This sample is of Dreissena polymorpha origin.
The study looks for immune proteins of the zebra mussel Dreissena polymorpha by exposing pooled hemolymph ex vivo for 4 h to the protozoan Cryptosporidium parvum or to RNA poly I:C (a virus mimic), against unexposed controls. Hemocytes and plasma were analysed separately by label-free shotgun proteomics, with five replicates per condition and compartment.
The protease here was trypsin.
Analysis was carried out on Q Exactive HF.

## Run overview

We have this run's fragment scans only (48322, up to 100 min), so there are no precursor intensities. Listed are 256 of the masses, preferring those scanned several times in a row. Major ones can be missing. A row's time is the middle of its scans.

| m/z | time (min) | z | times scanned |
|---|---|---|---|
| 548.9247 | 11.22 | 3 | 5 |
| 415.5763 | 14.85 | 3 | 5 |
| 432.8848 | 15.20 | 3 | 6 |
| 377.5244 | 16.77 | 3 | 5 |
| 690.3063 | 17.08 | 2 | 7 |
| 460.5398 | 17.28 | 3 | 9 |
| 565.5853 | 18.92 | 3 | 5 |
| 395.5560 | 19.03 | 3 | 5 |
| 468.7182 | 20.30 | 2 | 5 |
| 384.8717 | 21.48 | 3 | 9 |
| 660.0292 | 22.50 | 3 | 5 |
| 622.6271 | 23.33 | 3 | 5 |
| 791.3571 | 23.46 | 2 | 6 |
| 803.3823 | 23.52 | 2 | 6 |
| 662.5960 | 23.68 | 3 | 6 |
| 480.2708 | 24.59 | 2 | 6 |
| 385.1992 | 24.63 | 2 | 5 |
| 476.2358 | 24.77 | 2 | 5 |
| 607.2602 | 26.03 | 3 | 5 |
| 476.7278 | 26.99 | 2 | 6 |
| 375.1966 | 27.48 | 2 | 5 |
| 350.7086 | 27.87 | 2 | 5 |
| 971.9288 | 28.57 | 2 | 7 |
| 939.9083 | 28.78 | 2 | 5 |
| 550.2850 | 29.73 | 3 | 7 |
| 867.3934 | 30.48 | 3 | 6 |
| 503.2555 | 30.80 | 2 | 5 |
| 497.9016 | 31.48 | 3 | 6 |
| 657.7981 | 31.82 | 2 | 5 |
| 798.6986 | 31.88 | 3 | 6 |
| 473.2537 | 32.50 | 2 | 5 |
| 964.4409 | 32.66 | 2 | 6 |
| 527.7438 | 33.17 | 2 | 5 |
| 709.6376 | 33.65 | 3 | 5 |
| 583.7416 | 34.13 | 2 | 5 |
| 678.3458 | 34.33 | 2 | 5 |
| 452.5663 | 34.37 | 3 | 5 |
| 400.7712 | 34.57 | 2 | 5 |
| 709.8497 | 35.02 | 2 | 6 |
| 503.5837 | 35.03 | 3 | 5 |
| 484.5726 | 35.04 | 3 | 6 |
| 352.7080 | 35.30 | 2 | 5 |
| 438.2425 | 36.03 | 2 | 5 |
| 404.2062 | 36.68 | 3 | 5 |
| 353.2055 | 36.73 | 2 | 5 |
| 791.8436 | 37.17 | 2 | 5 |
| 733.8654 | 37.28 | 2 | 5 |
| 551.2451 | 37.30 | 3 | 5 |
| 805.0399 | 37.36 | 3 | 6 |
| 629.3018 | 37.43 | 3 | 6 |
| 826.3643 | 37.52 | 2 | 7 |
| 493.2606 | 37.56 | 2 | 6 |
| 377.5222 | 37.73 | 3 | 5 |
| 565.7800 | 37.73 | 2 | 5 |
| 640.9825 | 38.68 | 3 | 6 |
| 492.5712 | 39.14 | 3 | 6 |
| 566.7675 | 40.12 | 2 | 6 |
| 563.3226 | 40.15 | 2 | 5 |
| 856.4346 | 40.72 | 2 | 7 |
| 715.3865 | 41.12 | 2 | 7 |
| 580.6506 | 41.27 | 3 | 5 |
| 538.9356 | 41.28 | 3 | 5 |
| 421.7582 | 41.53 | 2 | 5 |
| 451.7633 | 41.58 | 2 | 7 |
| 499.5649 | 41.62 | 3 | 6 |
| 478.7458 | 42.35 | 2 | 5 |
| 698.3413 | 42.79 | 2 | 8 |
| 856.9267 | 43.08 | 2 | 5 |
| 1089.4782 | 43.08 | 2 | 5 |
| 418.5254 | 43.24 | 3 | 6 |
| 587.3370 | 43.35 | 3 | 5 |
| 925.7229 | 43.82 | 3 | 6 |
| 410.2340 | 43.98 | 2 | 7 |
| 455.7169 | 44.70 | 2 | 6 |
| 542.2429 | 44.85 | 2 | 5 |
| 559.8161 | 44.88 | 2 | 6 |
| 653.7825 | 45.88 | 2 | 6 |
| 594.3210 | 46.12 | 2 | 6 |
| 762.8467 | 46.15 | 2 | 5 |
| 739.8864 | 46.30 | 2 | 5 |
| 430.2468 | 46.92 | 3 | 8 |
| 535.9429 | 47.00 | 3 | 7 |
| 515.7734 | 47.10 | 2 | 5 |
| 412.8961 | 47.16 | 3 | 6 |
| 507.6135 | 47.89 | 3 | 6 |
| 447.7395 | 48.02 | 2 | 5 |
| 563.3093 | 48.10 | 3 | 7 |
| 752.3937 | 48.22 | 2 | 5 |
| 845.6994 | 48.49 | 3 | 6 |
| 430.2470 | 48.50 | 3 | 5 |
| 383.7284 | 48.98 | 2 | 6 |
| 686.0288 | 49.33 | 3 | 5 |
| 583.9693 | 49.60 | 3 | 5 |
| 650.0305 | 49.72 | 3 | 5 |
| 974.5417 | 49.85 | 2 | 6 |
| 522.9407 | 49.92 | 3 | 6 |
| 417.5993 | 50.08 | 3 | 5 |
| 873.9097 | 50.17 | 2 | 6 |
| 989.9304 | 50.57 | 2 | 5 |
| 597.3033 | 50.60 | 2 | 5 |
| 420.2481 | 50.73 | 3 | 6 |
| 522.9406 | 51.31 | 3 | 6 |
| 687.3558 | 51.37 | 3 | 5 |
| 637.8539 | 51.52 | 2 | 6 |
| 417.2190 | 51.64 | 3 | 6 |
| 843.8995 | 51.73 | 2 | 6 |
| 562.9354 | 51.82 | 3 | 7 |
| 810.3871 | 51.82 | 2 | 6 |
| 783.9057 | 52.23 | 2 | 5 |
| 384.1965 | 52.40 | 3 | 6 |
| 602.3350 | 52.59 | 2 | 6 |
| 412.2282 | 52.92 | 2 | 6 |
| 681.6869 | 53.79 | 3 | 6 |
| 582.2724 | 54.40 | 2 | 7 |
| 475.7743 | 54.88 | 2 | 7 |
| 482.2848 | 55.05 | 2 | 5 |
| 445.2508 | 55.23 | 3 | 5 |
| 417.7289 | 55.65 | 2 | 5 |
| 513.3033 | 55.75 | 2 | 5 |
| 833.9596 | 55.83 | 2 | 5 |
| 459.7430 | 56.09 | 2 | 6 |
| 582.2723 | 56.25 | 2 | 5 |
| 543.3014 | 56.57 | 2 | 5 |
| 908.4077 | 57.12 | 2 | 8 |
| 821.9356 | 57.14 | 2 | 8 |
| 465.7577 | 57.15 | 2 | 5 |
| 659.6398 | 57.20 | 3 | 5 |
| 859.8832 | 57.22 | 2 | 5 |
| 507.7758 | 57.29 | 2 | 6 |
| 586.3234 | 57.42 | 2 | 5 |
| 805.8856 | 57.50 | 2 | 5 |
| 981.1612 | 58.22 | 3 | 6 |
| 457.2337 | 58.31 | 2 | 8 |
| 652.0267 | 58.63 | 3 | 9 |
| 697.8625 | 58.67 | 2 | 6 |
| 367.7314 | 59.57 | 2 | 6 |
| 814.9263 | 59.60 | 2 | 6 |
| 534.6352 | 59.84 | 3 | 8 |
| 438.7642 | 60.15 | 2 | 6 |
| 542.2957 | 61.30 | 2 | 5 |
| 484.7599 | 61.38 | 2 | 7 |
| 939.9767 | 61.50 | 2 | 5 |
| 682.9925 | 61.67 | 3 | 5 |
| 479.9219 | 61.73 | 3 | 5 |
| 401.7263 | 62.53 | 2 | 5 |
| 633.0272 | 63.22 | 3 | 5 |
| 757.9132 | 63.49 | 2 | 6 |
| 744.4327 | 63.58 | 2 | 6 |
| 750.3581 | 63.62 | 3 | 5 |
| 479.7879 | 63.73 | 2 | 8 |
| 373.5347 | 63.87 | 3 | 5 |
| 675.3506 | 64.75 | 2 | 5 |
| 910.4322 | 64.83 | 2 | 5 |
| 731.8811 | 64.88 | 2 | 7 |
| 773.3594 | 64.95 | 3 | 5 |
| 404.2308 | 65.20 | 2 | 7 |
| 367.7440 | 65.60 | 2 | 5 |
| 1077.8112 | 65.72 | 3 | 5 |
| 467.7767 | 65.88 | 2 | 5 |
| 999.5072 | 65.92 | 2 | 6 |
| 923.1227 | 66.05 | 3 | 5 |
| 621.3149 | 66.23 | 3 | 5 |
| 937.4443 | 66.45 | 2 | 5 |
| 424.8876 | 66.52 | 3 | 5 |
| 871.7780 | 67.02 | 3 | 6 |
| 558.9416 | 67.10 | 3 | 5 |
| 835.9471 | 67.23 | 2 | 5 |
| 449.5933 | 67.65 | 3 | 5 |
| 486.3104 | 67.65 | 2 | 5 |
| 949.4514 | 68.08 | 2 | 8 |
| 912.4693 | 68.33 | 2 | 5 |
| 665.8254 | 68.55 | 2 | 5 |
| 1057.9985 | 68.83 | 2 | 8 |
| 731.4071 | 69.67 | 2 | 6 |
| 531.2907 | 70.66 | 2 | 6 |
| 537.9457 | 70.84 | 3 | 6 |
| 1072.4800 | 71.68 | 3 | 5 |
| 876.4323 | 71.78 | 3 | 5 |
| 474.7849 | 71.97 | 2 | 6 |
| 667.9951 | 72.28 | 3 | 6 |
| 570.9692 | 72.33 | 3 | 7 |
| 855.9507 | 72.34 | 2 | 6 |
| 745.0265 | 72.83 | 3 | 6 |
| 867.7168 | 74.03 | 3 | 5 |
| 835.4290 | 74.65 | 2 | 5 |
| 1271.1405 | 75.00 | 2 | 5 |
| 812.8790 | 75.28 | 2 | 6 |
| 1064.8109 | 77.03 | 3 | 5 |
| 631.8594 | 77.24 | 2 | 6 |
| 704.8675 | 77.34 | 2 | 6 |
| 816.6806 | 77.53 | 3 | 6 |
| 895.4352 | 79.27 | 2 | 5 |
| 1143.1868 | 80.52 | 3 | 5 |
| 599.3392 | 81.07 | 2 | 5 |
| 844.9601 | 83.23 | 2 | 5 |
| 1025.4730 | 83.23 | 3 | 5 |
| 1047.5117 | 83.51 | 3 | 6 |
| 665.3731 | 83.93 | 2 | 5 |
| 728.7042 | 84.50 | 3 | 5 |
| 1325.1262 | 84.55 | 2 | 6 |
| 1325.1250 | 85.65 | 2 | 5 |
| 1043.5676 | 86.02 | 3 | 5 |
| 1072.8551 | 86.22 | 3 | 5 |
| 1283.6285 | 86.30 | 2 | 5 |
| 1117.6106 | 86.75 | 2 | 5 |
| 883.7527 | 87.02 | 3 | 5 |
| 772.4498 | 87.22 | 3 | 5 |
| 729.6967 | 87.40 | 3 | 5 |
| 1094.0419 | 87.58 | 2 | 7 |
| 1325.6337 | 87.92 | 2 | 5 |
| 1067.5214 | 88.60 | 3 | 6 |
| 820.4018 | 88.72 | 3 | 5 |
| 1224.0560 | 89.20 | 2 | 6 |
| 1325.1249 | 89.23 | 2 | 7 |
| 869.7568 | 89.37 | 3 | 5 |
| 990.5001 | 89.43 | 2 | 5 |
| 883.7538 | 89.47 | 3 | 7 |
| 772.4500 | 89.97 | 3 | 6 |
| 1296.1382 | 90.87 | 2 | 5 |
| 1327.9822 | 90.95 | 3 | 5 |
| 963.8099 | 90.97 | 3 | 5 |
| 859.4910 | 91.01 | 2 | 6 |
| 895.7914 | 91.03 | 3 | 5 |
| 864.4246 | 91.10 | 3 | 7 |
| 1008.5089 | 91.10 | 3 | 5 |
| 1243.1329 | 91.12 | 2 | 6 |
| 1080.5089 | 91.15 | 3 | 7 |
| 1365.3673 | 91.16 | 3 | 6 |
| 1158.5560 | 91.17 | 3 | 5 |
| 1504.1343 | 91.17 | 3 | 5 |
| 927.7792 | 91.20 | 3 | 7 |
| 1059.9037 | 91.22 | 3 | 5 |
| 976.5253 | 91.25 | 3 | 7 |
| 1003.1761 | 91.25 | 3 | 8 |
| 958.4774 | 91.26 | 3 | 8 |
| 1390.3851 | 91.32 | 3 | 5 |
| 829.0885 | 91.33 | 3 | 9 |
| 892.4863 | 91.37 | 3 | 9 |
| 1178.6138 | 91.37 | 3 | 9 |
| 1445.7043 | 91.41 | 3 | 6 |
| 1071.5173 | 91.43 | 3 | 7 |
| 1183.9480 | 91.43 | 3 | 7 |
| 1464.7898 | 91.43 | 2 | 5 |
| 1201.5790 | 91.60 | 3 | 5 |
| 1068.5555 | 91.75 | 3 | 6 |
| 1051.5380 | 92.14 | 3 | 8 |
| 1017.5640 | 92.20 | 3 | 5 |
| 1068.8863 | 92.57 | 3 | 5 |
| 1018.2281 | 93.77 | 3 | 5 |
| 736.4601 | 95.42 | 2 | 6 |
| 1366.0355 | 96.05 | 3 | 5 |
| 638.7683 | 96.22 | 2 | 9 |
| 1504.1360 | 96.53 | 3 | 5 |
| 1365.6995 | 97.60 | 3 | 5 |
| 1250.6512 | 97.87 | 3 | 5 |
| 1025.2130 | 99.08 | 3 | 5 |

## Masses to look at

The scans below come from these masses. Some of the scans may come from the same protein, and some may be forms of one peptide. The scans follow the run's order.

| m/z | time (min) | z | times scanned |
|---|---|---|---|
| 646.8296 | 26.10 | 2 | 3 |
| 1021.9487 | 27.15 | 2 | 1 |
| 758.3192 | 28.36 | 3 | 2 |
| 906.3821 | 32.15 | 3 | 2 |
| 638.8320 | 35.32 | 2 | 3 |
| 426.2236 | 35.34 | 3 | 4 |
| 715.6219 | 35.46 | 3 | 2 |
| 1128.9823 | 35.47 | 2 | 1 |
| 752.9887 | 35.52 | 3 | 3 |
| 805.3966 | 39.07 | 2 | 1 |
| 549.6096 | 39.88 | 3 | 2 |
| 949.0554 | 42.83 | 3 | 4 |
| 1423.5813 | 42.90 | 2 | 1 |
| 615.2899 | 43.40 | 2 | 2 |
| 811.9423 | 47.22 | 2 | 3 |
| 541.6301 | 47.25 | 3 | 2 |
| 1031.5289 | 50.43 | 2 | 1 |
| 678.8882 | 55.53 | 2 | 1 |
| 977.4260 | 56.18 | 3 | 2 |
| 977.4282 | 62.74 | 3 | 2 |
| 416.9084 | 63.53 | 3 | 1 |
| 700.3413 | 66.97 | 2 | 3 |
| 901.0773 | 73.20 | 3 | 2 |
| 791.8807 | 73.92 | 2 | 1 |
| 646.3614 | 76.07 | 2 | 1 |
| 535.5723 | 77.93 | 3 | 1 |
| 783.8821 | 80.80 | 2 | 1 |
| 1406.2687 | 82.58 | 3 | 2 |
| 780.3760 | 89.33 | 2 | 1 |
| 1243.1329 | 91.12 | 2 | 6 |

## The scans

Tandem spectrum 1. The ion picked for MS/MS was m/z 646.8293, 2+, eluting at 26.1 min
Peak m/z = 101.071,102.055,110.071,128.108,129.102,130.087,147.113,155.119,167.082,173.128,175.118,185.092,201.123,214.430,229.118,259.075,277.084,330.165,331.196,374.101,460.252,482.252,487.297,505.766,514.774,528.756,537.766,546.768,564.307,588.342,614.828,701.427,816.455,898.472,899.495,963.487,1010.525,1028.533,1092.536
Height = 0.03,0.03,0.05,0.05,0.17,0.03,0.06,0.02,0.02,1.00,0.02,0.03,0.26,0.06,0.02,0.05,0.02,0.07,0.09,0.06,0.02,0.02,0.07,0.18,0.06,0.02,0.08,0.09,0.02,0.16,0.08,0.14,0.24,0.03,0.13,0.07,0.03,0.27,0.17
ID: TVEM(+15.99)DLTRPSK
Confidence: confident
Fragment annotation:
  147.113 y1
  331.196 y3
  487.297 y4
  588.342 y5
  701.427 y6
  816.455 y7
  963.487 y8
  482.252 y8^2+
  1092.536 y9
  546.768 y9^2+
  201.123 b2
  330.165 b3
  129.102 y1-H2O
  130.087 y1-NH3
  899.495 y8-CH4SO
  1028.533 y9-CH4SO
  514.774 y9-CH4SO^2+
  537.766 y9-H2O^2+
  173.128 a2
  614.828 p-CH4SO^2+
  167.082 internal PS-H2O
  185.092 internal PS
  229.118 internal VE
  259.075 internal EM(+15.99)-H2O
  277.084 internal EM(+15.99)
  102.055 imm. E

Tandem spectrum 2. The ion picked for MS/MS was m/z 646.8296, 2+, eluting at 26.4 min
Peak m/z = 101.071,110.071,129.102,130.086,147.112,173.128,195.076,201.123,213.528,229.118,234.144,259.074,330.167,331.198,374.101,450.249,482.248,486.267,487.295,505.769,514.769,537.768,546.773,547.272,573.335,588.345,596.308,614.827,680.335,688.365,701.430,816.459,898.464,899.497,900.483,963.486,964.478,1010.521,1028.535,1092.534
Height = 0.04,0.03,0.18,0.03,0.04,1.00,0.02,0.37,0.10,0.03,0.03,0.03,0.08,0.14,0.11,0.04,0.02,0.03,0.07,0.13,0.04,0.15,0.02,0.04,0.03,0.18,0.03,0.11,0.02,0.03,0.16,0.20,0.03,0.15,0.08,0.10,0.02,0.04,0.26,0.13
The same precursor as scan 1 and at about the same time. Shared peaks include scan 1's y4, y5, y6, y7, y8, y8^2+, y9 and y9^2+.
ID: TVEM(+15.99)DLTRPSK
Confidence: confident
Fragment annotation:
  147.112 y1
  234.144 y2
  331.198 y3
  487.295 y4
  588.345 y5
  701.430 y6
  816.459 y7
  963.486 y8
  482.248 y8^2+
  1092.534 y9
  546.773 y9^2+
  596.308 y10^2+
  201.123 b2
  330.167 b3
  129.102 y1-H2O
  130.086 y1-NH3
  899.497 y8-CH4SO
  450.249 y8-CH4SO^2+
  1028.535 y9-CH4SO
  514.769 y9-CH4SO^2+
  537.768 y9-H2O^2+
  898.464 b8-CH4SO
  173.128 a2
  614.827 p-CH4SO^2+
  229.118 internal VE
  486.267 internal DLTR

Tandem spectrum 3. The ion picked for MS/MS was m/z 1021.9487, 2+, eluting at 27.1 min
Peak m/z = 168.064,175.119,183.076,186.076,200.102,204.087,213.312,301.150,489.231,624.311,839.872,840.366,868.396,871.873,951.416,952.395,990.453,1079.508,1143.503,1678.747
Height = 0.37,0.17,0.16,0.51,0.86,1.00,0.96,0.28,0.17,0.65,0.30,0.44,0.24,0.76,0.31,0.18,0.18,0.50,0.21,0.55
ID: AQTPEC(+57.02)NVKM(+15.99)EDASQYR
Confidence: probable
Fragment annotation:
  175.119 y1
  624.311 y5
  1143.503 y9
  871.873 y14^2+
  200.102 b2
  301.150 b3
  951.416 y8-CH4SO
  1079.508 y9-CH4SO
  1678.747 y14-CH4SO
  839.872 y14-CH4SO^2+
  183.076 b2-NH3

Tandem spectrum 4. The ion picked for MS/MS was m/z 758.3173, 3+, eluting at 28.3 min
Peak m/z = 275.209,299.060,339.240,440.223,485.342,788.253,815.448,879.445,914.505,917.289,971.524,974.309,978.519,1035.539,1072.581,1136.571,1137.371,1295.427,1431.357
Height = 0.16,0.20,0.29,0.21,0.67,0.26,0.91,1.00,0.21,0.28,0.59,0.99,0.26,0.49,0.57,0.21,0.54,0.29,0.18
ID: GGTC(+57.02)HC(+57.02)DEGYTGVSC(+57.02)M(+15.99)PLKK
Confidence: probable
Fragment annotation:
  275.209 y2
  485.342 y4
  879.445 y7
  440.223 y7^2+
  978.519 y8
  1035.539 y9
  1136.571 y10
  788.253 b7
  917.289 b8
  974.309 b9
  1137.371 b10
  1295.427 b12
  815.448 y7-CH4SO
  1072.581 y10-CH4SO
  339.240 internal PLK

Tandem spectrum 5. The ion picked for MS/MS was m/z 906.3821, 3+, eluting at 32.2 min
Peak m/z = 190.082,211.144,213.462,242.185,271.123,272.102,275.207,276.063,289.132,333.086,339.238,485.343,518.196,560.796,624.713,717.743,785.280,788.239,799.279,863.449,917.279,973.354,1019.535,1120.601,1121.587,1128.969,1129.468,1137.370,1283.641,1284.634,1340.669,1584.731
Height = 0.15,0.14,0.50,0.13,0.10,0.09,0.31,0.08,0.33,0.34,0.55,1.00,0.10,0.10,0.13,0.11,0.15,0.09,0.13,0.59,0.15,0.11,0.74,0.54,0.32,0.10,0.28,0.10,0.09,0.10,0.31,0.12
ID: GDC(+57.02)KGGTC(+57.02)HC(+57.02)DEGYTGVSC(+57.02)MPLKK
Confidence: confident
Fragment annotation:
  275.207 y2
  485.343 y4
  863.449 y7
  1019.535 y9
  560.796 y10^2+
  1283.641 y11
  1340.669 y12
  1584.731 y14
  1128.969 y20^2+
  333.086 b3
  518.196 b5
  973.354 b9
  624.713 b11^2+
  717.743 b13^2+
  799.279 b14^2+
  211.144 internal PL
  242.185 internal LK
  276.063 internal DC(+57.02)
  289.132 internal C(+57.02)K
  339.238 internal PLK
  1284.634 y11 13C

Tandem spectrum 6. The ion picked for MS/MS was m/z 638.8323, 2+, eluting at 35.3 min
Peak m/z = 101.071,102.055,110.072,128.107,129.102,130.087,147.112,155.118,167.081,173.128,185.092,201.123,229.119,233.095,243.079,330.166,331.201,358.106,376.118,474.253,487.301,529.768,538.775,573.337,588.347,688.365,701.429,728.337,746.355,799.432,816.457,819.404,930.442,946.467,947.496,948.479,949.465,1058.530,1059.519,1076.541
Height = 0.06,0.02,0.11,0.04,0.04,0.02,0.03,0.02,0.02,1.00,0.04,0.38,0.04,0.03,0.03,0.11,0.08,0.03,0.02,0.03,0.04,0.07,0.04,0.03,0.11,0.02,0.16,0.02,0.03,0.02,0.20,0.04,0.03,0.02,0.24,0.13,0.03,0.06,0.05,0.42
Compared with scan 1, this peptide measures about 15.99 Da lighter. Recurring here: that scan's b2, b3, y1, y3, y4, y5, y6 and y7. Shifted by that mass, divided by the ion's charge: that scan's y8 to 947.496, y8^2+ to 474.253, y9 to 1076.541, y9^2+ to 538.775.
ID: TVEMDLTRPSK
Confidence: confident
Fragment annotation:
  147.112 y1
  331.201 y3
  487.301 y4
  588.347 y5
  701.429 y6
  816.457 y7
  947.496 y8
  474.253 y8^2+
  1076.541 y9
  538.775 y9^2+
  201.123 b2
  330.166 b3
  946.467 b8
  129.102 y1-H2O
  130.087 y1-NH3
  799.432 y7-NH3
  1058.530 y9-H2O
  1059.519 y9-NH3
  529.768 y9-H2O^2+
  173.128 a2
  167.081 internal PS-H2O
  185.092 internal PS
  229.119 internal VE
  358.106 internal EMD-H2O
  376.118 internal EMD
  102.055 imm. E

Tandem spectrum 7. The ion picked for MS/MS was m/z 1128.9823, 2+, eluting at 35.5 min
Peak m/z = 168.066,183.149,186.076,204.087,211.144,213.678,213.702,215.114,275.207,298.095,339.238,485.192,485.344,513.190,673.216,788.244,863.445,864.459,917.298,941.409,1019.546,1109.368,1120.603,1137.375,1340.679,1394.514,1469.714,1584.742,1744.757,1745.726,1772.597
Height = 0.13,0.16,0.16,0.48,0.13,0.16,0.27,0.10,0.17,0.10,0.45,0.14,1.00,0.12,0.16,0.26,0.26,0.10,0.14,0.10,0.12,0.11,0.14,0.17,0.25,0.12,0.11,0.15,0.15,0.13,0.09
Against scan 4, this peptide measures about 15.98 Da lighter. Shared peaks include that scan's b7, b8, b10, y2 and y4. Shifted by that mass: that scan's y7 to 863.445, y9 to 1019.546, y10 to 1120.603.
ID: GGTC(+57.02)HC(+57.02)DEGYTGVSC(+57.02)MPLKK
Confidence: confident
Fragment annotation:
  275.207 y2
  485.344 y4
  863.445 y7
  1019.546 y9
  1120.603 y10
  1340.679 y12
  1469.714 y13
  1584.742 y14
  1744.757 y15
  941.409 y16^2+
  513.190 b5
  673.216 b6
  788.244 b7
  917.298 b8
  1137.375 b10
  1394.514 b13
  1772.597 b16
  485.192 a5
  183.149 internal PL-CO
  211.144 internal PL
  298.095 internal C(+57.02)H
  339.238 internal PLK

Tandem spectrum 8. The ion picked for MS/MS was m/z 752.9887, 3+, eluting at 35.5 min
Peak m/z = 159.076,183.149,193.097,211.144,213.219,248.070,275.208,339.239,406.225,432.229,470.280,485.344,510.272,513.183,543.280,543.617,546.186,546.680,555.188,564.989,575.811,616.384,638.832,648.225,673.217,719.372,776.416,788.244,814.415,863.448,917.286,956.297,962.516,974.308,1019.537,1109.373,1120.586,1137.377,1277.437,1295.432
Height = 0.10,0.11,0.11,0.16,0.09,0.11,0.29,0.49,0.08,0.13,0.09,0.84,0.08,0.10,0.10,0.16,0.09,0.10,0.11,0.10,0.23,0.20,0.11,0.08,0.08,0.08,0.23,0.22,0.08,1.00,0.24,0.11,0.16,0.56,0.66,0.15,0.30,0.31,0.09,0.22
Same neutral mass as scan 7, in a different charge state and at about the same time. Shared peaks include scan 7's b7, b8, b10, y2, y4, y7, y9 and y10.
ID: GGTC(+57.02)HC(+57.02)DEGYTGVSC(+57.02)MPLKK
Confidence: confident
Fragment annotation:
  275.208 y2
  485.344 y4
  616.384 y5
  776.416 y6
  863.448 y7
  432.229 y7^2+
  962.516 y8
  1019.537 y9
  510.272 y9^2+
  1120.586 y10
  513.183 b5
  673.217 b6
  788.244 b7
  917.286 b8
  974.308 b9
  1137.377 b10
  1295.432 b12
  648.225 b12^2+
  956.297 b9-H2O
  1277.437 b12-H2O
  1109.373 a10
  159.076 internal GT
  183.149 internal PL-CO
  211.144 internal PL
  248.070 internal SC(+57.02)
  339.239 internal PLK
  470.280 internal MPLK

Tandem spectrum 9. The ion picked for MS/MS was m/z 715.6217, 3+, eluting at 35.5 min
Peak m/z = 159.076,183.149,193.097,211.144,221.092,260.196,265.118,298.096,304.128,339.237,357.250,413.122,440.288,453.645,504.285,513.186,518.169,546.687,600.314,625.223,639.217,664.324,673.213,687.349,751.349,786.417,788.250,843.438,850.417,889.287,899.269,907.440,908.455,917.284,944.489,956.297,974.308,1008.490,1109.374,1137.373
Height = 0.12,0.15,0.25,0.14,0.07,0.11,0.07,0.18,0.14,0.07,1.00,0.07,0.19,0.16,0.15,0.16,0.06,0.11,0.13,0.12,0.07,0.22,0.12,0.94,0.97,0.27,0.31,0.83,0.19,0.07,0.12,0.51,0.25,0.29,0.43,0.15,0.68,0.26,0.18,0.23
Against scan 4, this peptide measures about 128.09 Da lighter. The peaks in common include scan 4's b7, b8, b9 and b10. Shifted by that mass: that scan's y4 to 357.250 (y3 here), y7 to 751.349 (y6 here), y8 to 850.417 (y7 here), y9 to 907.440 (y8 here), y10 to 1008.490 (y9 here).
ID: GGTC(+57.02)HC(+57.02)DEGYTGVSC(+57.02)M(+15.99)PLK
Confidence: confident
Fragment annotation:
  260.196 y2
  357.250 y3
  504.285 y4
  664.324 y5
  751.349 y6
  850.417 y7
  907.440 y8
  1008.490 y9
  513.186 b5
  673.213 b6
  788.250 b7
  917.284 b8
  974.308 b9
  1137.373 b10
  339.237 y3-H2O
  440.288 y4-CH4SO
  600.314 y5-CH4SO
  687.349 y6-CH4SO
  786.417 y7-CH4SO
  843.438 y8-CH4SO
  944.489 y9-CH4SO
  899.269 b8-H2O
  956.297 b9-H2O
  639.217 b12-H2O^2+
  889.287 a8
  1109.374 a10
  159.076 internal GT
  183.149 internal PL-CO
  193.097 internal GY-CO
  211.144 internal PL
  221.092 internal GY
  265.118 internal YT
  298.096 internal C(+57.02)H
  413.122 internal HC(+57.02)D

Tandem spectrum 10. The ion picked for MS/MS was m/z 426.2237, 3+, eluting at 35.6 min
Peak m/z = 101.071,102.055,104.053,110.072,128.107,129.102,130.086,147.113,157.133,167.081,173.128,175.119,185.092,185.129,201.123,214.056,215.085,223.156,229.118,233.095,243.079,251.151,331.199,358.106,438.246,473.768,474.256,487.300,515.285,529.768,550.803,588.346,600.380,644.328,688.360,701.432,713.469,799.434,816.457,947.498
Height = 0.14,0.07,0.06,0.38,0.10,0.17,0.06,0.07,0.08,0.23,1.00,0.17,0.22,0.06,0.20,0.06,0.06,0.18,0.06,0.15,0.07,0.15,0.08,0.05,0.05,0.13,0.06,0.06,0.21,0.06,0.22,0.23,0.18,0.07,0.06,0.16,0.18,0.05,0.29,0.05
Same neutral mass as scan 6, at another charge and at about the same time. The peaks in common include scan 6's y1, y3, y4, y5, y6, y7, y8 and y8^2+.
ID: TVEMDLTRPSK
Confidence: confident
Fragment annotation:
  147.113 y1
  331.199 y3
  487.300 y4
  588.346 y5
  701.432 y6
  816.457 y7
  947.498 y8
  474.256 y8^2+
  201.123 b2
  129.102 y1-H2O
  130.086 y1-NH3
  799.434 y7-NH3
  529.768 y9-H2O^2+
  173.128 a2
  167.081 internal PS-H2O
  185.092 internal PS
  229.118 internal VE
  102.055 imm. E
  104.053 imm. M

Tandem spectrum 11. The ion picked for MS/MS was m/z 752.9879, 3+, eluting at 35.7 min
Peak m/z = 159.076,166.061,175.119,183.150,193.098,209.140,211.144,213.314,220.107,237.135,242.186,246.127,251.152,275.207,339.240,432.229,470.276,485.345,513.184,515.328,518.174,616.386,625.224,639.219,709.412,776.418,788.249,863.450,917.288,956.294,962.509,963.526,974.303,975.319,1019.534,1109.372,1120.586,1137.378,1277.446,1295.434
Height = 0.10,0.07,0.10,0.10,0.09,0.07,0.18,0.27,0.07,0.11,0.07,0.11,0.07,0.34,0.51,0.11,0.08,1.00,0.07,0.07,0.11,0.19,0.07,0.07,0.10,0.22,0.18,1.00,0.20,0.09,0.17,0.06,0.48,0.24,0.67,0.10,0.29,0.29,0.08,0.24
Same precursor as scan 8 and at about the same time. Recurring here: that scan's y4, y5, y6, y7, y7^2+, y8, y9 and y10.
ID: GGTC(+57.02)HC(+57.02)DEGYTGVSC(+57.02)MPLKK
Confidence: confident
Fragment annotation:
  275.207 y2
  485.345 y4
  616.386 y5
  776.418 y6
  863.450 y7
  432.229 y7^2+
  962.509 y8
  1019.534 y9
  1120.586 y10
  513.184 b5
  788.249 b7
  917.288 b8
  974.303 b9
  1137.378 b10
  1295.434 b12
  956.294 b9-H2O
  1277.446 b12-H2O
  639.219 b12-H2O^2+
  1109.372 a10
  159.076 internal GT
  183.150 internal PL-CO
  211.144 internal PL
  242.186 internal LK
  339.240 internal PLK

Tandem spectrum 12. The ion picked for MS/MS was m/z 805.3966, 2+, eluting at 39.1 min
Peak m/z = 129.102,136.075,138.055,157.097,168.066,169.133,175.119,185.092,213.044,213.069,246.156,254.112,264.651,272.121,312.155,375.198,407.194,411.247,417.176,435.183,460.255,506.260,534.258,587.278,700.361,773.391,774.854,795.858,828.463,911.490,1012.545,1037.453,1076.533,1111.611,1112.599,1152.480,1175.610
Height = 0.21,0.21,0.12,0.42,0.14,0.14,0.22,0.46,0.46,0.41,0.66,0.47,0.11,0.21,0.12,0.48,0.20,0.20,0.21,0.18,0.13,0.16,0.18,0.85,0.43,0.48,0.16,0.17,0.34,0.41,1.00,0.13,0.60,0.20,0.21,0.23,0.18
ID: SPSYVTM(+15.99)KLPDEAR
Confidence: confident
Fragment annotation:
  175.119 y1
  246.156 y2
  375.198 y3
  587.278 y5
  700.361 y6
  828.463 y7
  1076.533 y9
  1175.610 y10
  185.092 b2
  272.121 b3
  435.183 b4
  534.258 b5
  911.490 y8-CH4SO
  1012.545 y9-CH4SO
  1111.611 y10-CH4SO
  254.112 b3-H2O
  417.176 b4-H2O
  157.097 a2
  407.194 a4
  506.260 a5
  136.075 imm. Y

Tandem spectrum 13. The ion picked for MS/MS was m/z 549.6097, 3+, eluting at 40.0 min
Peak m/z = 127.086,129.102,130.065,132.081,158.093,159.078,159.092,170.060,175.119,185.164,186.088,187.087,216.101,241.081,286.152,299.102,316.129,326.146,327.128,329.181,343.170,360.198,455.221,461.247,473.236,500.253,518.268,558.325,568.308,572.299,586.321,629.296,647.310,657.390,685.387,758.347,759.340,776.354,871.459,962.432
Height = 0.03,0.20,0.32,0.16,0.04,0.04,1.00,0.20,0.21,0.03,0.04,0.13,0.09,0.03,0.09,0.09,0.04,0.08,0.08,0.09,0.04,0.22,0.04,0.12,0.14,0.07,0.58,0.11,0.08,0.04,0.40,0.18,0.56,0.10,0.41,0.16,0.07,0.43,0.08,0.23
ID: KEGSAIVWEEGTGQR
Confidence: confident
Fragment annotation:
  175.119 y1
  360.198 y3
  461.247 y4
  518.268 y5
  647.310 y6
  776.354 y7
  962.432 y8
  473.236 b5
  586.321 b6
  685.387 b7
  871.459 b8
  158.093 y1-NH3
  286.152 y2-NH3
  343.170 y3-NH3
  500.253 y5-H2O
  629.296 y6-H2O
  758.347 y7-H2O
  455.221 b5-H2O
  568.308 b6-H2O
  558.325 a6
  657.390 a7
  159.078 internal SA
  186.088 internal GQ
  316.129 internal WE
  329.181 internal GSAI
  159.092 imm. W

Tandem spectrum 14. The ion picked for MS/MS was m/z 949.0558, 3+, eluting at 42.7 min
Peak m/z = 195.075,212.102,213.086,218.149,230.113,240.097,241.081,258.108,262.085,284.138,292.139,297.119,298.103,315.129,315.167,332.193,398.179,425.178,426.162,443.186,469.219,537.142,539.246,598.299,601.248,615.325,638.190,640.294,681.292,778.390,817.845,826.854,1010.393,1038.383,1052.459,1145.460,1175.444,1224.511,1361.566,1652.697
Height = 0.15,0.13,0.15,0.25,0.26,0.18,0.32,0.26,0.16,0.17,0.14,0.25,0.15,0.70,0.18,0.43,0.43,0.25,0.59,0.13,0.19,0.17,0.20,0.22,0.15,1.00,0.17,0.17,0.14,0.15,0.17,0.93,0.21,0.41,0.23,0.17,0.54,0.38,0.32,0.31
ID: QEGQLTC(+57.02)TC(+57.02)DPGHHGDNC(+57.02)YPWNAK
Confidence: confident
Fragment annotation:
  218.149 y2
  332.193 y3
  615.325 y5
  778.390 y6
  1052.459 y8
  1224.511 y10
  1361.566 y11
  681.292 y11^2+
  1652.697 y14
  826.854 y14^2+
  258.108 b2
  315.129 b3
  443.186 b4
  315.167 y3-NH3
  598.299 y5-NH3
  817.845 y14-H2O^2+
  240.097 b2-H2O
  241.081 b2-NH3
  297.119 b3-H2O
  298.103 b3-NH3
  425.178 b4-H2O
  426.162 b4-NH3
  539.246 b5-NH3
  640.294 b6-NH3
  1175.444 b10-H2O
  230.113 a2
  213.086 internal DP
  262.085 internal TC(+57.02)
  284.138 internal PW
  292.139 internal PGH
  398.179 internal PWN
  469.219 internal PWNA
  537.142 internal C(+57.02)TC(+57.02)D
  601.248 internal PGHHGD

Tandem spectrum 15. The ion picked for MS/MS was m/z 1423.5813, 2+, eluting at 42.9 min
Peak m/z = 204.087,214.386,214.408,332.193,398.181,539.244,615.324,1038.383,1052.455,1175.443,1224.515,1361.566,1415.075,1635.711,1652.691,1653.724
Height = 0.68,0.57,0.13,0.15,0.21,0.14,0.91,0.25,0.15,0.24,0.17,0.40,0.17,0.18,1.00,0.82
ID: QEGQLTC(+57.02)TC(+57.02)DPGHHGDNC(+57.02)YPWNAK via the M+1 peak
Confidence: probable
Fragment annotation:
  332.193 y3
  615.324 y5
  1052.455 y8
  1224.515 y10
  1361.566 y11
  1652.691 y14
  539.244 b5-NH3
  1175.443 b10-H2O
  398.181 internal PWN

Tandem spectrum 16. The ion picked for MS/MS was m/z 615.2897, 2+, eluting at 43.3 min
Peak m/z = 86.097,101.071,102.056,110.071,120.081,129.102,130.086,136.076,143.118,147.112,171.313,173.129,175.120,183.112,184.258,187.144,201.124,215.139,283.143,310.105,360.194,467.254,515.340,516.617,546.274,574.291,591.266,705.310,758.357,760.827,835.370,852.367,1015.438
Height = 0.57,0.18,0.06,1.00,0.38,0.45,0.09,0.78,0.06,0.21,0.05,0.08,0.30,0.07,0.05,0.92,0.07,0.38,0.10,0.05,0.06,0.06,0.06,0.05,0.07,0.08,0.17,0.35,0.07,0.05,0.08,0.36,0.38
ID: TLYFNGC(+71.04)GQR
Confidence: likely
Fragment annotation:
  175.120 y1
  360.194 y3
  591.266 y5
  705.310 y6
  852.367 y7
  1015.438 y8
  215.139 b2
  187.144 a2
  86.097 imm. L/I
  101.071 imm. Q
  120.081 imm. F
  136.076 imm. Y

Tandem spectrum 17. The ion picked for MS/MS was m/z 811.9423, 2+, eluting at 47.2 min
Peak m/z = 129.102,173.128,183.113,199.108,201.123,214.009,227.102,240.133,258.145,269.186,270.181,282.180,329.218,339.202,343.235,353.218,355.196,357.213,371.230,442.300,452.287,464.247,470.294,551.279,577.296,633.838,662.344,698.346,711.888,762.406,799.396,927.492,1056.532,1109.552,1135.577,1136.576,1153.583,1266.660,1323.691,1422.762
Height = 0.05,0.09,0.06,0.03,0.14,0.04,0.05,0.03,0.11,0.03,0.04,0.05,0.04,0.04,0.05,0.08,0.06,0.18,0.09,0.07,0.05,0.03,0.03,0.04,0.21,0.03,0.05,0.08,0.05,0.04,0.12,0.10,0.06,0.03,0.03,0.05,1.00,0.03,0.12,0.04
ID: VTVGLPEKTFSSTTR
Confidence: confident
Fragment annotation:
  464.247 y4
  551.279 y5
  698.346 y6
  799.396 y7
  927.492 y8
  1056.532 y9
  1153.583 y10
  577.296 y10^2+
  1266.660 y11
  633.838 y11^2+
  1323.691 y12
  662.344 y12^2+
  1422.762 y13
  711.888 y13^2+
  762.406 y14^2+
  201.123 b2
  357.213 b4
  470.294 b5
  1135.577 y10-H2O
  183.113 b2-H2O
  282.180 b3-H2O
  339.202 b4-H2O
  452.287 b5-H2O
  173.128 a2
  329.218 a4
  442.300 a5
  199.108 internal PE-CO
  227.102 internal PE
  240.133 internal EK-H2O
  258.145 internal EK
  270.181 internal VGL
  355.196 internal PEK
  371.230 internal TVGL

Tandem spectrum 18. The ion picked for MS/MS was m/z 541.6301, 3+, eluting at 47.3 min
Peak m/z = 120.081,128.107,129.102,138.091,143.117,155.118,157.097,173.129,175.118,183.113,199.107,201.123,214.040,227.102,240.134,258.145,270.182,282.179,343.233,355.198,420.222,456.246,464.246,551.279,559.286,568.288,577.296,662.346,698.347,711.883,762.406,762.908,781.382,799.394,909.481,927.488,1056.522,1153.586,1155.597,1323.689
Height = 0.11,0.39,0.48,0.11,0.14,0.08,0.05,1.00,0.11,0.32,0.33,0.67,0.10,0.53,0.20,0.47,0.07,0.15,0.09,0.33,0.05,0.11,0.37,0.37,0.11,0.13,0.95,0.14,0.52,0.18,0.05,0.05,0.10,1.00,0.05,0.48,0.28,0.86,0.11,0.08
The same neutral mass as scan 17, in a different charge state and at about the same time. Recurring here: that scan's y7, y8, y10, y10^2+, y12, y12^2+, y13^2+ and y14^2+.
ID: VTVGLPEKTFSSTTR
Confidence: confident
Fragment annotation:
  175.118 y1
  464.246 y4
  551.279 y5
  698.347 y6
  799.394 y7
  927.488 y8
  1153.586 y10
  577.296 y10^2+
  1323.689 y12
  662.346 y12^2+
  711.883 y13^2+
  762.406 y14^2+
  201.123 b2
  781.382 y7-H2O
  909.481 y8-H2O
  568.288 y10-H2O^2+
  183.113 b2-H2O
  282.179 b3-H2O
  173.129 a2
  129.102 internal VG-CO
  157.097 internal VG
  199.107 internal PE-CO
  227.102 internal PE
  240.134 internal EK-H2O
  258.145 internal EK
  270.182 internal VGL
  355.198 internal PEK
  456.246 internal PEKT
  120.081 imm. F
  762.908 y14^2+ 13C

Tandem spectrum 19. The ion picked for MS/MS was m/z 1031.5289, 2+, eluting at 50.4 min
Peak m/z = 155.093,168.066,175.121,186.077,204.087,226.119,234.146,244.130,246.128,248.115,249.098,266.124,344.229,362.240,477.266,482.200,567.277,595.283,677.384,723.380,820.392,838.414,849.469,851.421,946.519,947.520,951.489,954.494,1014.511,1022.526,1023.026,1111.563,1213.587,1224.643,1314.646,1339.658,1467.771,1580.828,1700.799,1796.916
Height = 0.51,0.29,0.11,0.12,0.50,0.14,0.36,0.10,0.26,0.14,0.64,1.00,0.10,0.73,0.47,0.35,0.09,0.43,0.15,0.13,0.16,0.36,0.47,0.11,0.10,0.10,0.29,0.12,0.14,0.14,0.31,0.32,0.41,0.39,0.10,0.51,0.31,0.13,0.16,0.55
ID: HQSELKDIFDTASIDKSK
Confidence: confident
Fragment annotation:
  234.146 y2
  362.240 y3
  477.266 y4
  677.384 y6
  849.469 y8
  1111.563 y10
  1224.643 y11
  1467.771 y13
  1796.916 y16
  266.124 b2
  482.200 b4
  595.283 b5
  723.380 b6
  838.414 b7
  951.489 b8
  1213.587 b10
  1314.646 b11
  1700.799 b15
  344.229 y3-H2O
  954.494 y17-NH3^2+
  248.115 b2-H2O
  249.098 b2-NH3
  820.392 b7-H2O
  1022.526 p-H2O^2+
  244.130 internal KD
  1023.026 p-H2O^2+ 13C

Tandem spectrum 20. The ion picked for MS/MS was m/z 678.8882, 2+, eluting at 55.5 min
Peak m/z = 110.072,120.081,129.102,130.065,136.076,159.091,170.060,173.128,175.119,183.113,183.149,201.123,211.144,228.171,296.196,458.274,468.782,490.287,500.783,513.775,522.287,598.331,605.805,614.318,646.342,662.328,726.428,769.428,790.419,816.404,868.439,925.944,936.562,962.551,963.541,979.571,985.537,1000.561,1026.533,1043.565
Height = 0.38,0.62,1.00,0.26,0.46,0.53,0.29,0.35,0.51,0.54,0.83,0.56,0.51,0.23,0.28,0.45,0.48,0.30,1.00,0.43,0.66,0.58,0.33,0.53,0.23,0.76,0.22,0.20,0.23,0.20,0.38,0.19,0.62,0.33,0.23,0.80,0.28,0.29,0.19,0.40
ID: VTIPLK(+43.01)GM(+15.99)PVSR
Confidence: unlikely
Fragment annotation:
  175.119 y1
  458.274 y4
  662.328 y6
  1043.565 y9
  522.287 y9^2+
  201.123 b2
  598.331 y6-CH4SO
  769.428 y7-CH4SO
  816.404 y7-NH3
  979.571 y9-CH4SO
  1026.533 y9-NH3
  490.287 y9-CH4SO^2+
  513.775 y9-NH3^2+
  183.113 b2-H2O
  296.196 b3-H2O
  173.128 a2

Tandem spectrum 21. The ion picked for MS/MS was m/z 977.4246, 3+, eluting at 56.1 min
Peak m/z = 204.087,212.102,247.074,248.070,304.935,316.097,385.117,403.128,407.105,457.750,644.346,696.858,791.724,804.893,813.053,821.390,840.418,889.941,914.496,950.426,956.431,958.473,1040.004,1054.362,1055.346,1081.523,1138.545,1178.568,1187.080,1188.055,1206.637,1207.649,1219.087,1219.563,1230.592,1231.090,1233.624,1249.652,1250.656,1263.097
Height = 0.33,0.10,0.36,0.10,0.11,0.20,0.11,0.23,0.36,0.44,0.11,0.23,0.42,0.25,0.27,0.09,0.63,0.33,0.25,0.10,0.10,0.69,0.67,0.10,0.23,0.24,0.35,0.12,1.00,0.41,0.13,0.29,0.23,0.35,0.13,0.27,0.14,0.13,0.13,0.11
ID: MDC(+57.02)SPNM(+15.99)YHVASEYTVDRNPVWSR
Confidence: probable
Fragment annotation:
  644.346 y5
  914.496 y7
  457.750 y7^2+
  696.858 y11^2+
  804.893 y13^2+
  840.418 y14^2+
  889.941 y15^2+
  958.473 y16^2+
  1040.004 y17^2+
  1219.087 y20^2+
  247.074 b2
  407.105 b3
  212.102 internal PN
  248.070 internal C(+57.02)S

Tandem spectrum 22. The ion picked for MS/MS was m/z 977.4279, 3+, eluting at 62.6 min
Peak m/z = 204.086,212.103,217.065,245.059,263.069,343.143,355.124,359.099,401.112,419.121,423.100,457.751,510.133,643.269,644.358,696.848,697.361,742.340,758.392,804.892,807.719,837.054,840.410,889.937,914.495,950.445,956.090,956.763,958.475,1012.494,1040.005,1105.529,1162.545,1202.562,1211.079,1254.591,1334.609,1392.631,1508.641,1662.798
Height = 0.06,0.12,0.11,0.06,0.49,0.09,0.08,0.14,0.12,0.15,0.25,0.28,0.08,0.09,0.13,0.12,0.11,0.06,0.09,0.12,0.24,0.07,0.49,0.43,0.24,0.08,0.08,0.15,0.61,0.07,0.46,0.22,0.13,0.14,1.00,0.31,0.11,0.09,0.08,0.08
Same precursor as scan 21, but 7 min later. A modification may sit on another residue here, which would move the fragments between the two sites. The peaks in common include scan 21's y7, y7^2+, y11^2+, y13^2+, y14^2+, y15^2+, y16^2+ and y17^2+.
ID: M(+15.99)DC(+57.02)SPNMYHVASEYTVDRNPVWSR
Confidence: confident
Fragment annotation:
  644.358 y5
  758.392 y6
  914.495 y7
  457.751 y7^2+
  696.848 y11^2+
  804.892 y13^2+
  840.410 y14^2+
  889.937 y15^2+
  958.475 y16^2+
  1040.005 y17^2+
  1105.529 y18^2+
  1162.545 y19^2+
  1211.079 y20^2+
  1254.591 y21^2+
  1334.609 y22^2+
  263.069 b2
  423.100 b3
  510.133 b4
  1012.494 y8-NH3
  1662.798 y14-NH3
  1202.562 y20-NH3^2+
  245.059 b2-H2O
  359.099 b3-CH4SO
  956.090 p-CH4SO^3+
  212.103 internal PN
  343.143 internal PNM
  643.269 internal PNMYH

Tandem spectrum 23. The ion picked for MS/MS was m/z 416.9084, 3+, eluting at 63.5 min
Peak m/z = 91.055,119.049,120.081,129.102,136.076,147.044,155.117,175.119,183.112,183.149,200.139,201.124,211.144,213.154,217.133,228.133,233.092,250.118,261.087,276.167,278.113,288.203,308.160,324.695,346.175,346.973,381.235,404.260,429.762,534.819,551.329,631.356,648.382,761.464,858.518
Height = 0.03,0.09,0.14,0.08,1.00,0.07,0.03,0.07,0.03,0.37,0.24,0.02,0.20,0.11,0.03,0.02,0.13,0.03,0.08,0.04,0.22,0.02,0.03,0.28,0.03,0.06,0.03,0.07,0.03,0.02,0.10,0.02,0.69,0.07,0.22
ID: YNIPLPFKTR
Confidence: confident
Fragment annotation:
  175.119 y1
  276.167 y2
  404.260 y3
  551.329 y4
  648.382 y5
  324.695 y5^2+
  761.464 y6
  381.235 y6^2+
  858.518 y7
  429.762 y7^2+
  278.113 b2
  631.356 y5-NH3
  261.087 b2-NH3
  250.118 a2
  183.149 internal IP-CO
  200.139 internal NI-CO
  211.144 internal IP
  228.133 internal NI
  120.081 imm. F
  136.076 imm. Y

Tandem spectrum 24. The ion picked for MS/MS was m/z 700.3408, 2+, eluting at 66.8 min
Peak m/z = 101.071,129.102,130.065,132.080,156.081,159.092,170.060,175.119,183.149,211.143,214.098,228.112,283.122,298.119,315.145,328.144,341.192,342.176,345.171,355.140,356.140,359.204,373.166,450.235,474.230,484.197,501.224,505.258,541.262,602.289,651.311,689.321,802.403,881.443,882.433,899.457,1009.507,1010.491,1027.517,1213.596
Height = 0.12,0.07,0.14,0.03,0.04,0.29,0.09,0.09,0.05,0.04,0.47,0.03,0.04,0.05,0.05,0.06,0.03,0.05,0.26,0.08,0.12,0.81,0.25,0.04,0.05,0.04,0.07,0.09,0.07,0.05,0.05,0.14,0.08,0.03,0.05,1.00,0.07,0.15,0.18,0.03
ID: WWQPLSQDPSR
Confidence: confident
Fragment annotation:
  175.119 y1
  359.204 y3
  474.230 y4
  602.289 y5
  689.321 y6
  802.403 y7
  899.457 y8
  450.235 y8^2+
  1027.517 y9
  1213.596 y10
  373.166 b2
  501.224 b3
  341.192 y3-H2O
  342.176 y3-NH3
  881.443 y8-H2O
  882.433 y8-NH3
  1009.507 y9-H2O
  1010.491 y9-NH3
  505.258 y9-H2O^2+
  484.197 b3-NH3
  183.149 internal PL-CO
  211.143 internal PL
  315.145 internal WQ
  541.262 internal PLSQD
  101.071 imm. Q
  159.092 imm. W

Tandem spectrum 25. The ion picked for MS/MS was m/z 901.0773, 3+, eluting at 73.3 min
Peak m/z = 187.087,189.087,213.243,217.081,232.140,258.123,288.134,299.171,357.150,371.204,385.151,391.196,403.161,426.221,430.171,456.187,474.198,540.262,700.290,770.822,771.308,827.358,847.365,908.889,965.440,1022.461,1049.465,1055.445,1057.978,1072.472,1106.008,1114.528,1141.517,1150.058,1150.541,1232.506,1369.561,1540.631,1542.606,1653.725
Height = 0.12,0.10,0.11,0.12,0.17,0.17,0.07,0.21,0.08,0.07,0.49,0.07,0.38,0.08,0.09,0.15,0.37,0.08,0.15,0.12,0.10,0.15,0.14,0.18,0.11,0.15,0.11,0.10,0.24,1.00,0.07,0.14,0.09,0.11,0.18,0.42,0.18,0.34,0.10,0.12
ID: DTWALANLYIGNHC(+57.02)PQFC(+57.02)NGHGR
Confidence: confident
Fragment annotation:
  232.140 y2
  426.221 y4
  540.262 y5
  700.290 y6
  847.365 y7
  1072.472 y9
  1232.506 y10
  1369.561 y11
  1540.631 y13
  770.822 y13^2+
  1653.725 y14
  827.358 y14^2+
  908.889 y15^2+
  965.440 y16^2+
  1022.461 y17^2+
  1057.978 y18^2+
  1114.528 y19^2+
  217.081 b2
  403.161 b3
  474.198 b4
  1055.445 y9-NH3
  1049.465 y18-NH3^2+
  1106.008 y19-NH3^2+
  1141.517 y20-NH3^2+
  385.151 b3-H2O
  456.187 b4-H2O
  189.087 a2
  258.123 internal WA
  288.134 internal TW
  299.171 internal LAN
  391.196 internal NLY

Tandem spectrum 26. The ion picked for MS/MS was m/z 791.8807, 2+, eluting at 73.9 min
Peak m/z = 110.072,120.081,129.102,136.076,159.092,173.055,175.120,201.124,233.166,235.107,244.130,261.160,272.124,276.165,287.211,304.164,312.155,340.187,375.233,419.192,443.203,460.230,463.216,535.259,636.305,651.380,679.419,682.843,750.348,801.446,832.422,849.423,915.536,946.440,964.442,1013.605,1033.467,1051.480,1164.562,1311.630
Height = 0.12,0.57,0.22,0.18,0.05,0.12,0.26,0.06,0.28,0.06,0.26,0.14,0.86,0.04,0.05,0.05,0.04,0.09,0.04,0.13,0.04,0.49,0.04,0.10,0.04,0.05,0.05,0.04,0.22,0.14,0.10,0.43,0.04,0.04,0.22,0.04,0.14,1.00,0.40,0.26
ID: DGVFLSDVNTGW(+15.99)TR
Confidence: likely
Fragment annotation:
  175.120 y1
  276.165 y2
  535.259 y4
  636.305 y5
  750.348 y6
  849.423 y7
  964.442 y8
  1051.480 y9
  1164.562 y10
  1311.630 y11
  173.055 b2
  272.124 b3
  419.192 b4
  460.230 y3-H2O
  946.440 y8-H2O
  1033.467 y9-H2O
  244.130 a3
  201.124 internal LS
  233.166 internal FL-CO
  261.160 internal FL
  304.164 internal GVF
  463.216 internal FLSD
  120.081 imm. F
  159.092 imm. W

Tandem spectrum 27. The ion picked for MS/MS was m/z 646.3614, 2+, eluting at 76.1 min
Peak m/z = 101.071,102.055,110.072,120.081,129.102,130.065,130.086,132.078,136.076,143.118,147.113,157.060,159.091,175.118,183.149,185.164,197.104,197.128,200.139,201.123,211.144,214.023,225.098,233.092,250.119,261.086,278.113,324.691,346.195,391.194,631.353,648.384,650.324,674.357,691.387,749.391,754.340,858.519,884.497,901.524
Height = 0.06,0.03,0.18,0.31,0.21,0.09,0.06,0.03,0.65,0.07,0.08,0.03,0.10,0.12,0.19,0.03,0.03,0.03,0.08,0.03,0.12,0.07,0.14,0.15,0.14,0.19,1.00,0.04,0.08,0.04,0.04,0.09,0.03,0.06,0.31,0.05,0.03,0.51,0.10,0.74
ID: YNIPLPFK(+43.01)TR
Confidence: possible
Fragment annotation:
  175.118 y1
  691.387 y5
  346.195 y5^2+
  901.524 y7
  278.113 b2
  391.194 b3
  674.357 y5-NH3
  884.497 y7-NH3
  261.086 b2-NH3
  250.119 a2
  183.149 internal IP-CO
  211.144 internal IP
  120.081 imm. F
  136.076 imm. Y

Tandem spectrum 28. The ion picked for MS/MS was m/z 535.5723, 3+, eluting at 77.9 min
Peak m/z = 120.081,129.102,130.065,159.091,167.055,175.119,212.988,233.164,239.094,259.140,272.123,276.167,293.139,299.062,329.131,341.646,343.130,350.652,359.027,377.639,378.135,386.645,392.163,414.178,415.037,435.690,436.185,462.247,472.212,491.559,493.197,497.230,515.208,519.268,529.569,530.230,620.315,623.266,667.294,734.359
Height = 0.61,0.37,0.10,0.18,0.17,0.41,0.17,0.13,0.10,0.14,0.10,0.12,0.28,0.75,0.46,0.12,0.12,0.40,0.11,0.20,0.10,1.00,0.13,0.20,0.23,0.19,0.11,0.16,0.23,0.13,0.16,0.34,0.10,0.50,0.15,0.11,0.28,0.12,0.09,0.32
ID: DGVFLSDVNTGWTR, carrying a calcium ion in place of two protons (+37.947 Da) at an undetermined site
Confidence: probable
Fragment annotation:
  175.119 y1
  276.167 y2
  462.247 y3
  519.268 y4
  620.315 y5
  734.359 y6
  667.294 y11^2+
  497.230 y13^3+
  272.123 b3
  259.140 y2-NH3
  529.569 p-H2O^3+
  120.081 imm. F
  159.091 imm. W

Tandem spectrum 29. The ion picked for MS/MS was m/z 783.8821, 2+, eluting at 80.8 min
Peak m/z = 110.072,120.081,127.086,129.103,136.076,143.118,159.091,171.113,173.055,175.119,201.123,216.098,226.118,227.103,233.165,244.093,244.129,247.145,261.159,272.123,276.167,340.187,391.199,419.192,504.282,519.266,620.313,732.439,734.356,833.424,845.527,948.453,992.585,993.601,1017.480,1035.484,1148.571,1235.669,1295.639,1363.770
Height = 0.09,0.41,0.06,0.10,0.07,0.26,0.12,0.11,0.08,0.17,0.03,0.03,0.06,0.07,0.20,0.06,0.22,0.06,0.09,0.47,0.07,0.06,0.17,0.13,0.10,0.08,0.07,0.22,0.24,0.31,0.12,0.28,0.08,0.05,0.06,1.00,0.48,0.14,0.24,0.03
Against scan 28, this peptide measures about 37.95 Da lighter. Shared peaks include that scan's b3, y1, y2, y4, y5 and y6.
ID: DGVFLSDVNTGWTR
Confidence: confident
Fragment annotation:
  175.119 y1
  276.167 y2
  519.266 y4
  620.313 y5
  734.356 y6
  833.424 y7
  948.453 y8
  1035.484 y9
  1148.571 y10
  1295.639 y11
  173.055 b2
  272.123 b3
  419.192 b4
  1017.480 y9-H2O
  244.129 a3
  391.199 a4
  201.123 internal LS
  216.098 internal NT
  233.165 internal FL-CO
  247.145 internal VF
  261.159 internal FL
  120.081 imm. F
  159.091 imm. W

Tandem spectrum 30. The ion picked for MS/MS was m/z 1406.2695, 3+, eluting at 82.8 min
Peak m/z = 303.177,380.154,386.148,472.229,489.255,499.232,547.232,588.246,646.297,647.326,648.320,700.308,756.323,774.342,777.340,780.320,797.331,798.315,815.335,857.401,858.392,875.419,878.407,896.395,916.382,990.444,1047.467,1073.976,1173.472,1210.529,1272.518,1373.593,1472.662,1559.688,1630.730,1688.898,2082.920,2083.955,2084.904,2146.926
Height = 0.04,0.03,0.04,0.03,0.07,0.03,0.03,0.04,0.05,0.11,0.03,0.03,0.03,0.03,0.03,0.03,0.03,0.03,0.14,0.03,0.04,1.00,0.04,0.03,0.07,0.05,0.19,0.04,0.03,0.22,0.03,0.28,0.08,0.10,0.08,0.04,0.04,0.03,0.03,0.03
ID: GMSWAYVTPQC(+57.02)LSNDPTC(+57.02)PGGASM(+15.99)ASVYYGDPMGTWQR via the M+2 peak
Confidence: possible
Other contenders: GMSWAYVTPQC(+57.02)LSNDPTC(+57.02)P(+15.99)GGASMASVYYGDPMGTWQR via the M+2 peak, unlikely
Fragment annotation (top candidate):
  303.177 y2
  489.255 y3
  647.326 y5
  875.419 y7
  990.444 y8
  1047.467 y9
  1210.529 y10
  1373.593 y11
  1472.662 y12
  1559.688 y13
  1630.730 y14
  2146.926 y20
  1073.976 y20^2+
  896.395 b8
  472.229 y3-NH3
  857.401 y7-H2O
  858.392 y7-NH3
  2082.920 y20-CH4SO
  777.340 b7-H2O
  386.148 internal PQC(+57.02)
  499.232 internal PQC(+57.02)L
  700.308 internal PQC(+57.02)LSN

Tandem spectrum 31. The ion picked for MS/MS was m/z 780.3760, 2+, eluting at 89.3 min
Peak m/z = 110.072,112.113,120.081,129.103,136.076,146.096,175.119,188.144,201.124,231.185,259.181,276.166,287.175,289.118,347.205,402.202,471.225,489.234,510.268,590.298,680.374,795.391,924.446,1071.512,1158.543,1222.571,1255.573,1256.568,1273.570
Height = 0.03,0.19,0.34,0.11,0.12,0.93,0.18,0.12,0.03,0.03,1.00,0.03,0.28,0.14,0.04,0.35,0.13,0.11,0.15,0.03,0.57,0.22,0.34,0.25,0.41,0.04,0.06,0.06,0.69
ID: (+26.02)-IFDSFEDGIYATR
Confidence: likely
Fragment annotation:
  175.119 y1
  276.166 y2
  347.205 y3
  510.268 y4
  680.374 y6
  795.391 y7
  924.446 y8
  1071.512 y9
  1158.543 y10
  1273.570 y11
  287.175 b2
  402.202 b3
  489.234 b4
  1255.573 y11-H2O
  471.225 b4-H2O
  112.113 a1
  259.181 a2
  120.081 imm. F
  136.076 imm. Y
  1256.568 y11-H2O 13C

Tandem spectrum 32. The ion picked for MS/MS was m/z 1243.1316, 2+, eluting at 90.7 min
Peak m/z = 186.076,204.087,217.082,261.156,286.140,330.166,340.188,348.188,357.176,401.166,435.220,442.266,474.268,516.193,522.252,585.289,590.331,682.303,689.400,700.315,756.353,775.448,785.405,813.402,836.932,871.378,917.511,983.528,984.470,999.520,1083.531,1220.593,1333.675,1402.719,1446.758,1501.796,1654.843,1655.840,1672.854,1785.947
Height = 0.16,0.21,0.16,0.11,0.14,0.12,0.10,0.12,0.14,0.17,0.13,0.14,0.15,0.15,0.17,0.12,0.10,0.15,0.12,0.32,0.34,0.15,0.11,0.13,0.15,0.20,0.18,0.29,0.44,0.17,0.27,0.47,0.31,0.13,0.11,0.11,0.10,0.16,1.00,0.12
ID: LADGLDDLPEILHVLDSFSSSNK
Confidence: confident
Fragment annotation:
  261.156 y2
  348.188 y3
  435.220 y4
  522.252 y5
  756.353 y7
  871.378 y8
  984.470 y9
  1083.531 y10
  1220.593 y11
  1333.675 y12
  1446.758 y13
  1672.854 y15
  836.932 y15^2+
  1785.947 y16
  357.176 b4
  585.289 b6
  700.315 b7
  813.402 b8
  1402.719 b13
  1501.796 b14
  1654.843 y15-H2O
  1655.840 y15-NH3
  682.303 b7-H2O
  785.405 a8
  286.140 internal DGL
  340.188 internal LPE
  401.166 internal DGLD
  590.331 internal PEILH
  689.400 internal PEILHV

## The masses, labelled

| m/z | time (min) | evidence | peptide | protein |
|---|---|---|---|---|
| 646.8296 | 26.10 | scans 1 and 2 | TVEM(+15.99)DLTRPSK | Reelin (A0A9D4FR46) |
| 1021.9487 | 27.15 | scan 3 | AQTPEC(+57.02)NVKM(+15.99)EDASQYR | Reelin (A0A9D4FR46) |
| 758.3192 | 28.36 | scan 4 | GGTC(+57.02)HC(+57.02)DEGYTGVSC(+57.02)M(+15.99)PLKK | Reelin (A0A9D4FR46) |
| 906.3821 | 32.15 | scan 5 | GDC(+57.02)KGGTC(+57.02)HC(+57.02)DEGYTGVSC(+57.02)MPLKK | Reelin (A0A9D4FR46) |
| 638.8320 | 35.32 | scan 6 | TVEMDLTRPSK | Reelin (A0A9D4FR46) |
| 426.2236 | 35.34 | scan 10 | TVEMDLTRPSK | Reelin (A0A9D4FR46) |
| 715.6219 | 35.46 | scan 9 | GGTC(+57.02)HC(+57.02)DEGYTGVSC(+57.02)M(+15.99)PLK | Reelin (A0A9D4FR46) |
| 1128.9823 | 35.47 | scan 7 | GGTC(+57.02)HC(+57.02)DEGYTGVSC(+57.02)MPLKK | Reelin (A0A9D4FR46) |
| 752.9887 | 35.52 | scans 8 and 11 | GGTC(+57.02)HC(+57.02)DEGYTGVSC(+57.02)MPLKK | Reelin (A0A9D4FR46) |
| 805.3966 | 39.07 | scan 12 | SPSYVTM(+15.99)KLPDEAR | Reelin (A0A9D4FR46) |
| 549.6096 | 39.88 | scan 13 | KEGSAIVWEEGTGQR | Reelin (A0A9D4FR46) |
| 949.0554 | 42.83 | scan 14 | QEGQLTC(+57.02)TC(+57.02)DPGHHGDNC(+57.02)YPWNAK | Reelin (A0A9D4FR46) |
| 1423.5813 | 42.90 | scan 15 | QEGQLTC(+57.02)TC(+57.02)DPGHHGDNC(+57.02)YPWNAK via the M+1 peak | Reelin (A0A9D4FR46) |
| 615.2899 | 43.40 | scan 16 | TLYFNGC(+71.04)GQR (uncertain) | Reelin (A0A9D4FR46), if the peptide is right |
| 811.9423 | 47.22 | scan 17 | VTVGLPEKTFSSTTR | Reelin (A0A9D4FR46) |
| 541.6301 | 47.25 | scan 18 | VTVGLPEKTFSSTTR | Reelin (A0A9D4FR46) |
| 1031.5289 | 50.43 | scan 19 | HQSELKDIFDTASIDKSK | Reelin (A0A9D4FR46) |
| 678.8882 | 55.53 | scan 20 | VTIPLK(+43.01)GM(+15.99)PVSR (only a guess) | Reelin (A0A9D4FR46), if the peptide is right |
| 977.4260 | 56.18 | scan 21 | MDC(+57.02)SPNM(+15.99)YHVASEYTVDRNPVWSR | Reelin (A0A9D4FR46) |
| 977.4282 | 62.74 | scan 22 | M(+15.99)DC(+57.02)SPNMYHVASEYTVDRNPVWSR | Reelin (A0A9D4FR46) |
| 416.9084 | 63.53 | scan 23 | YNIPLPFKTR | Reelin (A0A9D4FR46) |
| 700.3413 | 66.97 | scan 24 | WWQPLSQDPSR | Reelin (A0A9D4FR46) |
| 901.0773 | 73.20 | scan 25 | DTWALANLYIGNHC(+57.02)PQFC(+57.02)NGHGR | Reelin (A0A9D4FR46) |
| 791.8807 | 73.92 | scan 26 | DGVFLSDVNTGW(+15.99)TR (uncertain) | Reelin (A0A9D4FR46), if the peptide is right |
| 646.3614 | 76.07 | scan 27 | YNIPLPFK(+43.01)TR (only a guess) | Reelin (A0A9D4FR46), if the peptide is right |
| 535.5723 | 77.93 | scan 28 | DGVFLSDVNTGWTR plus a calcium ion in place of two protons (+37.947 Da), site not determined | Reelin (A0A9D4FR46) |
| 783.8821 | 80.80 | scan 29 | DGVFLSDVNTGWTR | Reelin (A0A9D4FR46) |
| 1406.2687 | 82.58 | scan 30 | GMSWAYVTPQC(+57.02)LSNDPTC(+57.02)PGGASM(+15.99)ASVYYGDPMGTWQR via the M+2 peak (site uncertain) | Reelin (A0A9D4FR46) |
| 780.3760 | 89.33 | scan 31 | (+26.02)-IFDSFEDGIYATR (uncertain) | Reelin (A0A9D4FR46), if the peptide is right |
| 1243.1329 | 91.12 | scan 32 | LADGLDDLPEILHVLDSFSSSNK | Reelin (A0A9D4FR46) |

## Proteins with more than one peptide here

- Scans 1, 2, 3, 4, 5, 6, 7, 8, 9, 10, 11, 12, 13, 14, 15, 17, 18, 19, 21, 22, 23, 24, 25, 28, 29, 30 and 32: 17 peptides of Reelin (DPMN_131701, A0A9D4FR46). These scans cover residues 976-998, 1252-1275, 1293-1315, 1441-1454, 1576-1613, 1701-1742, 1858-1868, 1920-1934, 1998-2036, 2070-2093, 2147-2157 and 2168-2184 of its 2271 residues. Scans 16, 20, 26, 27 and 31 may belong here too.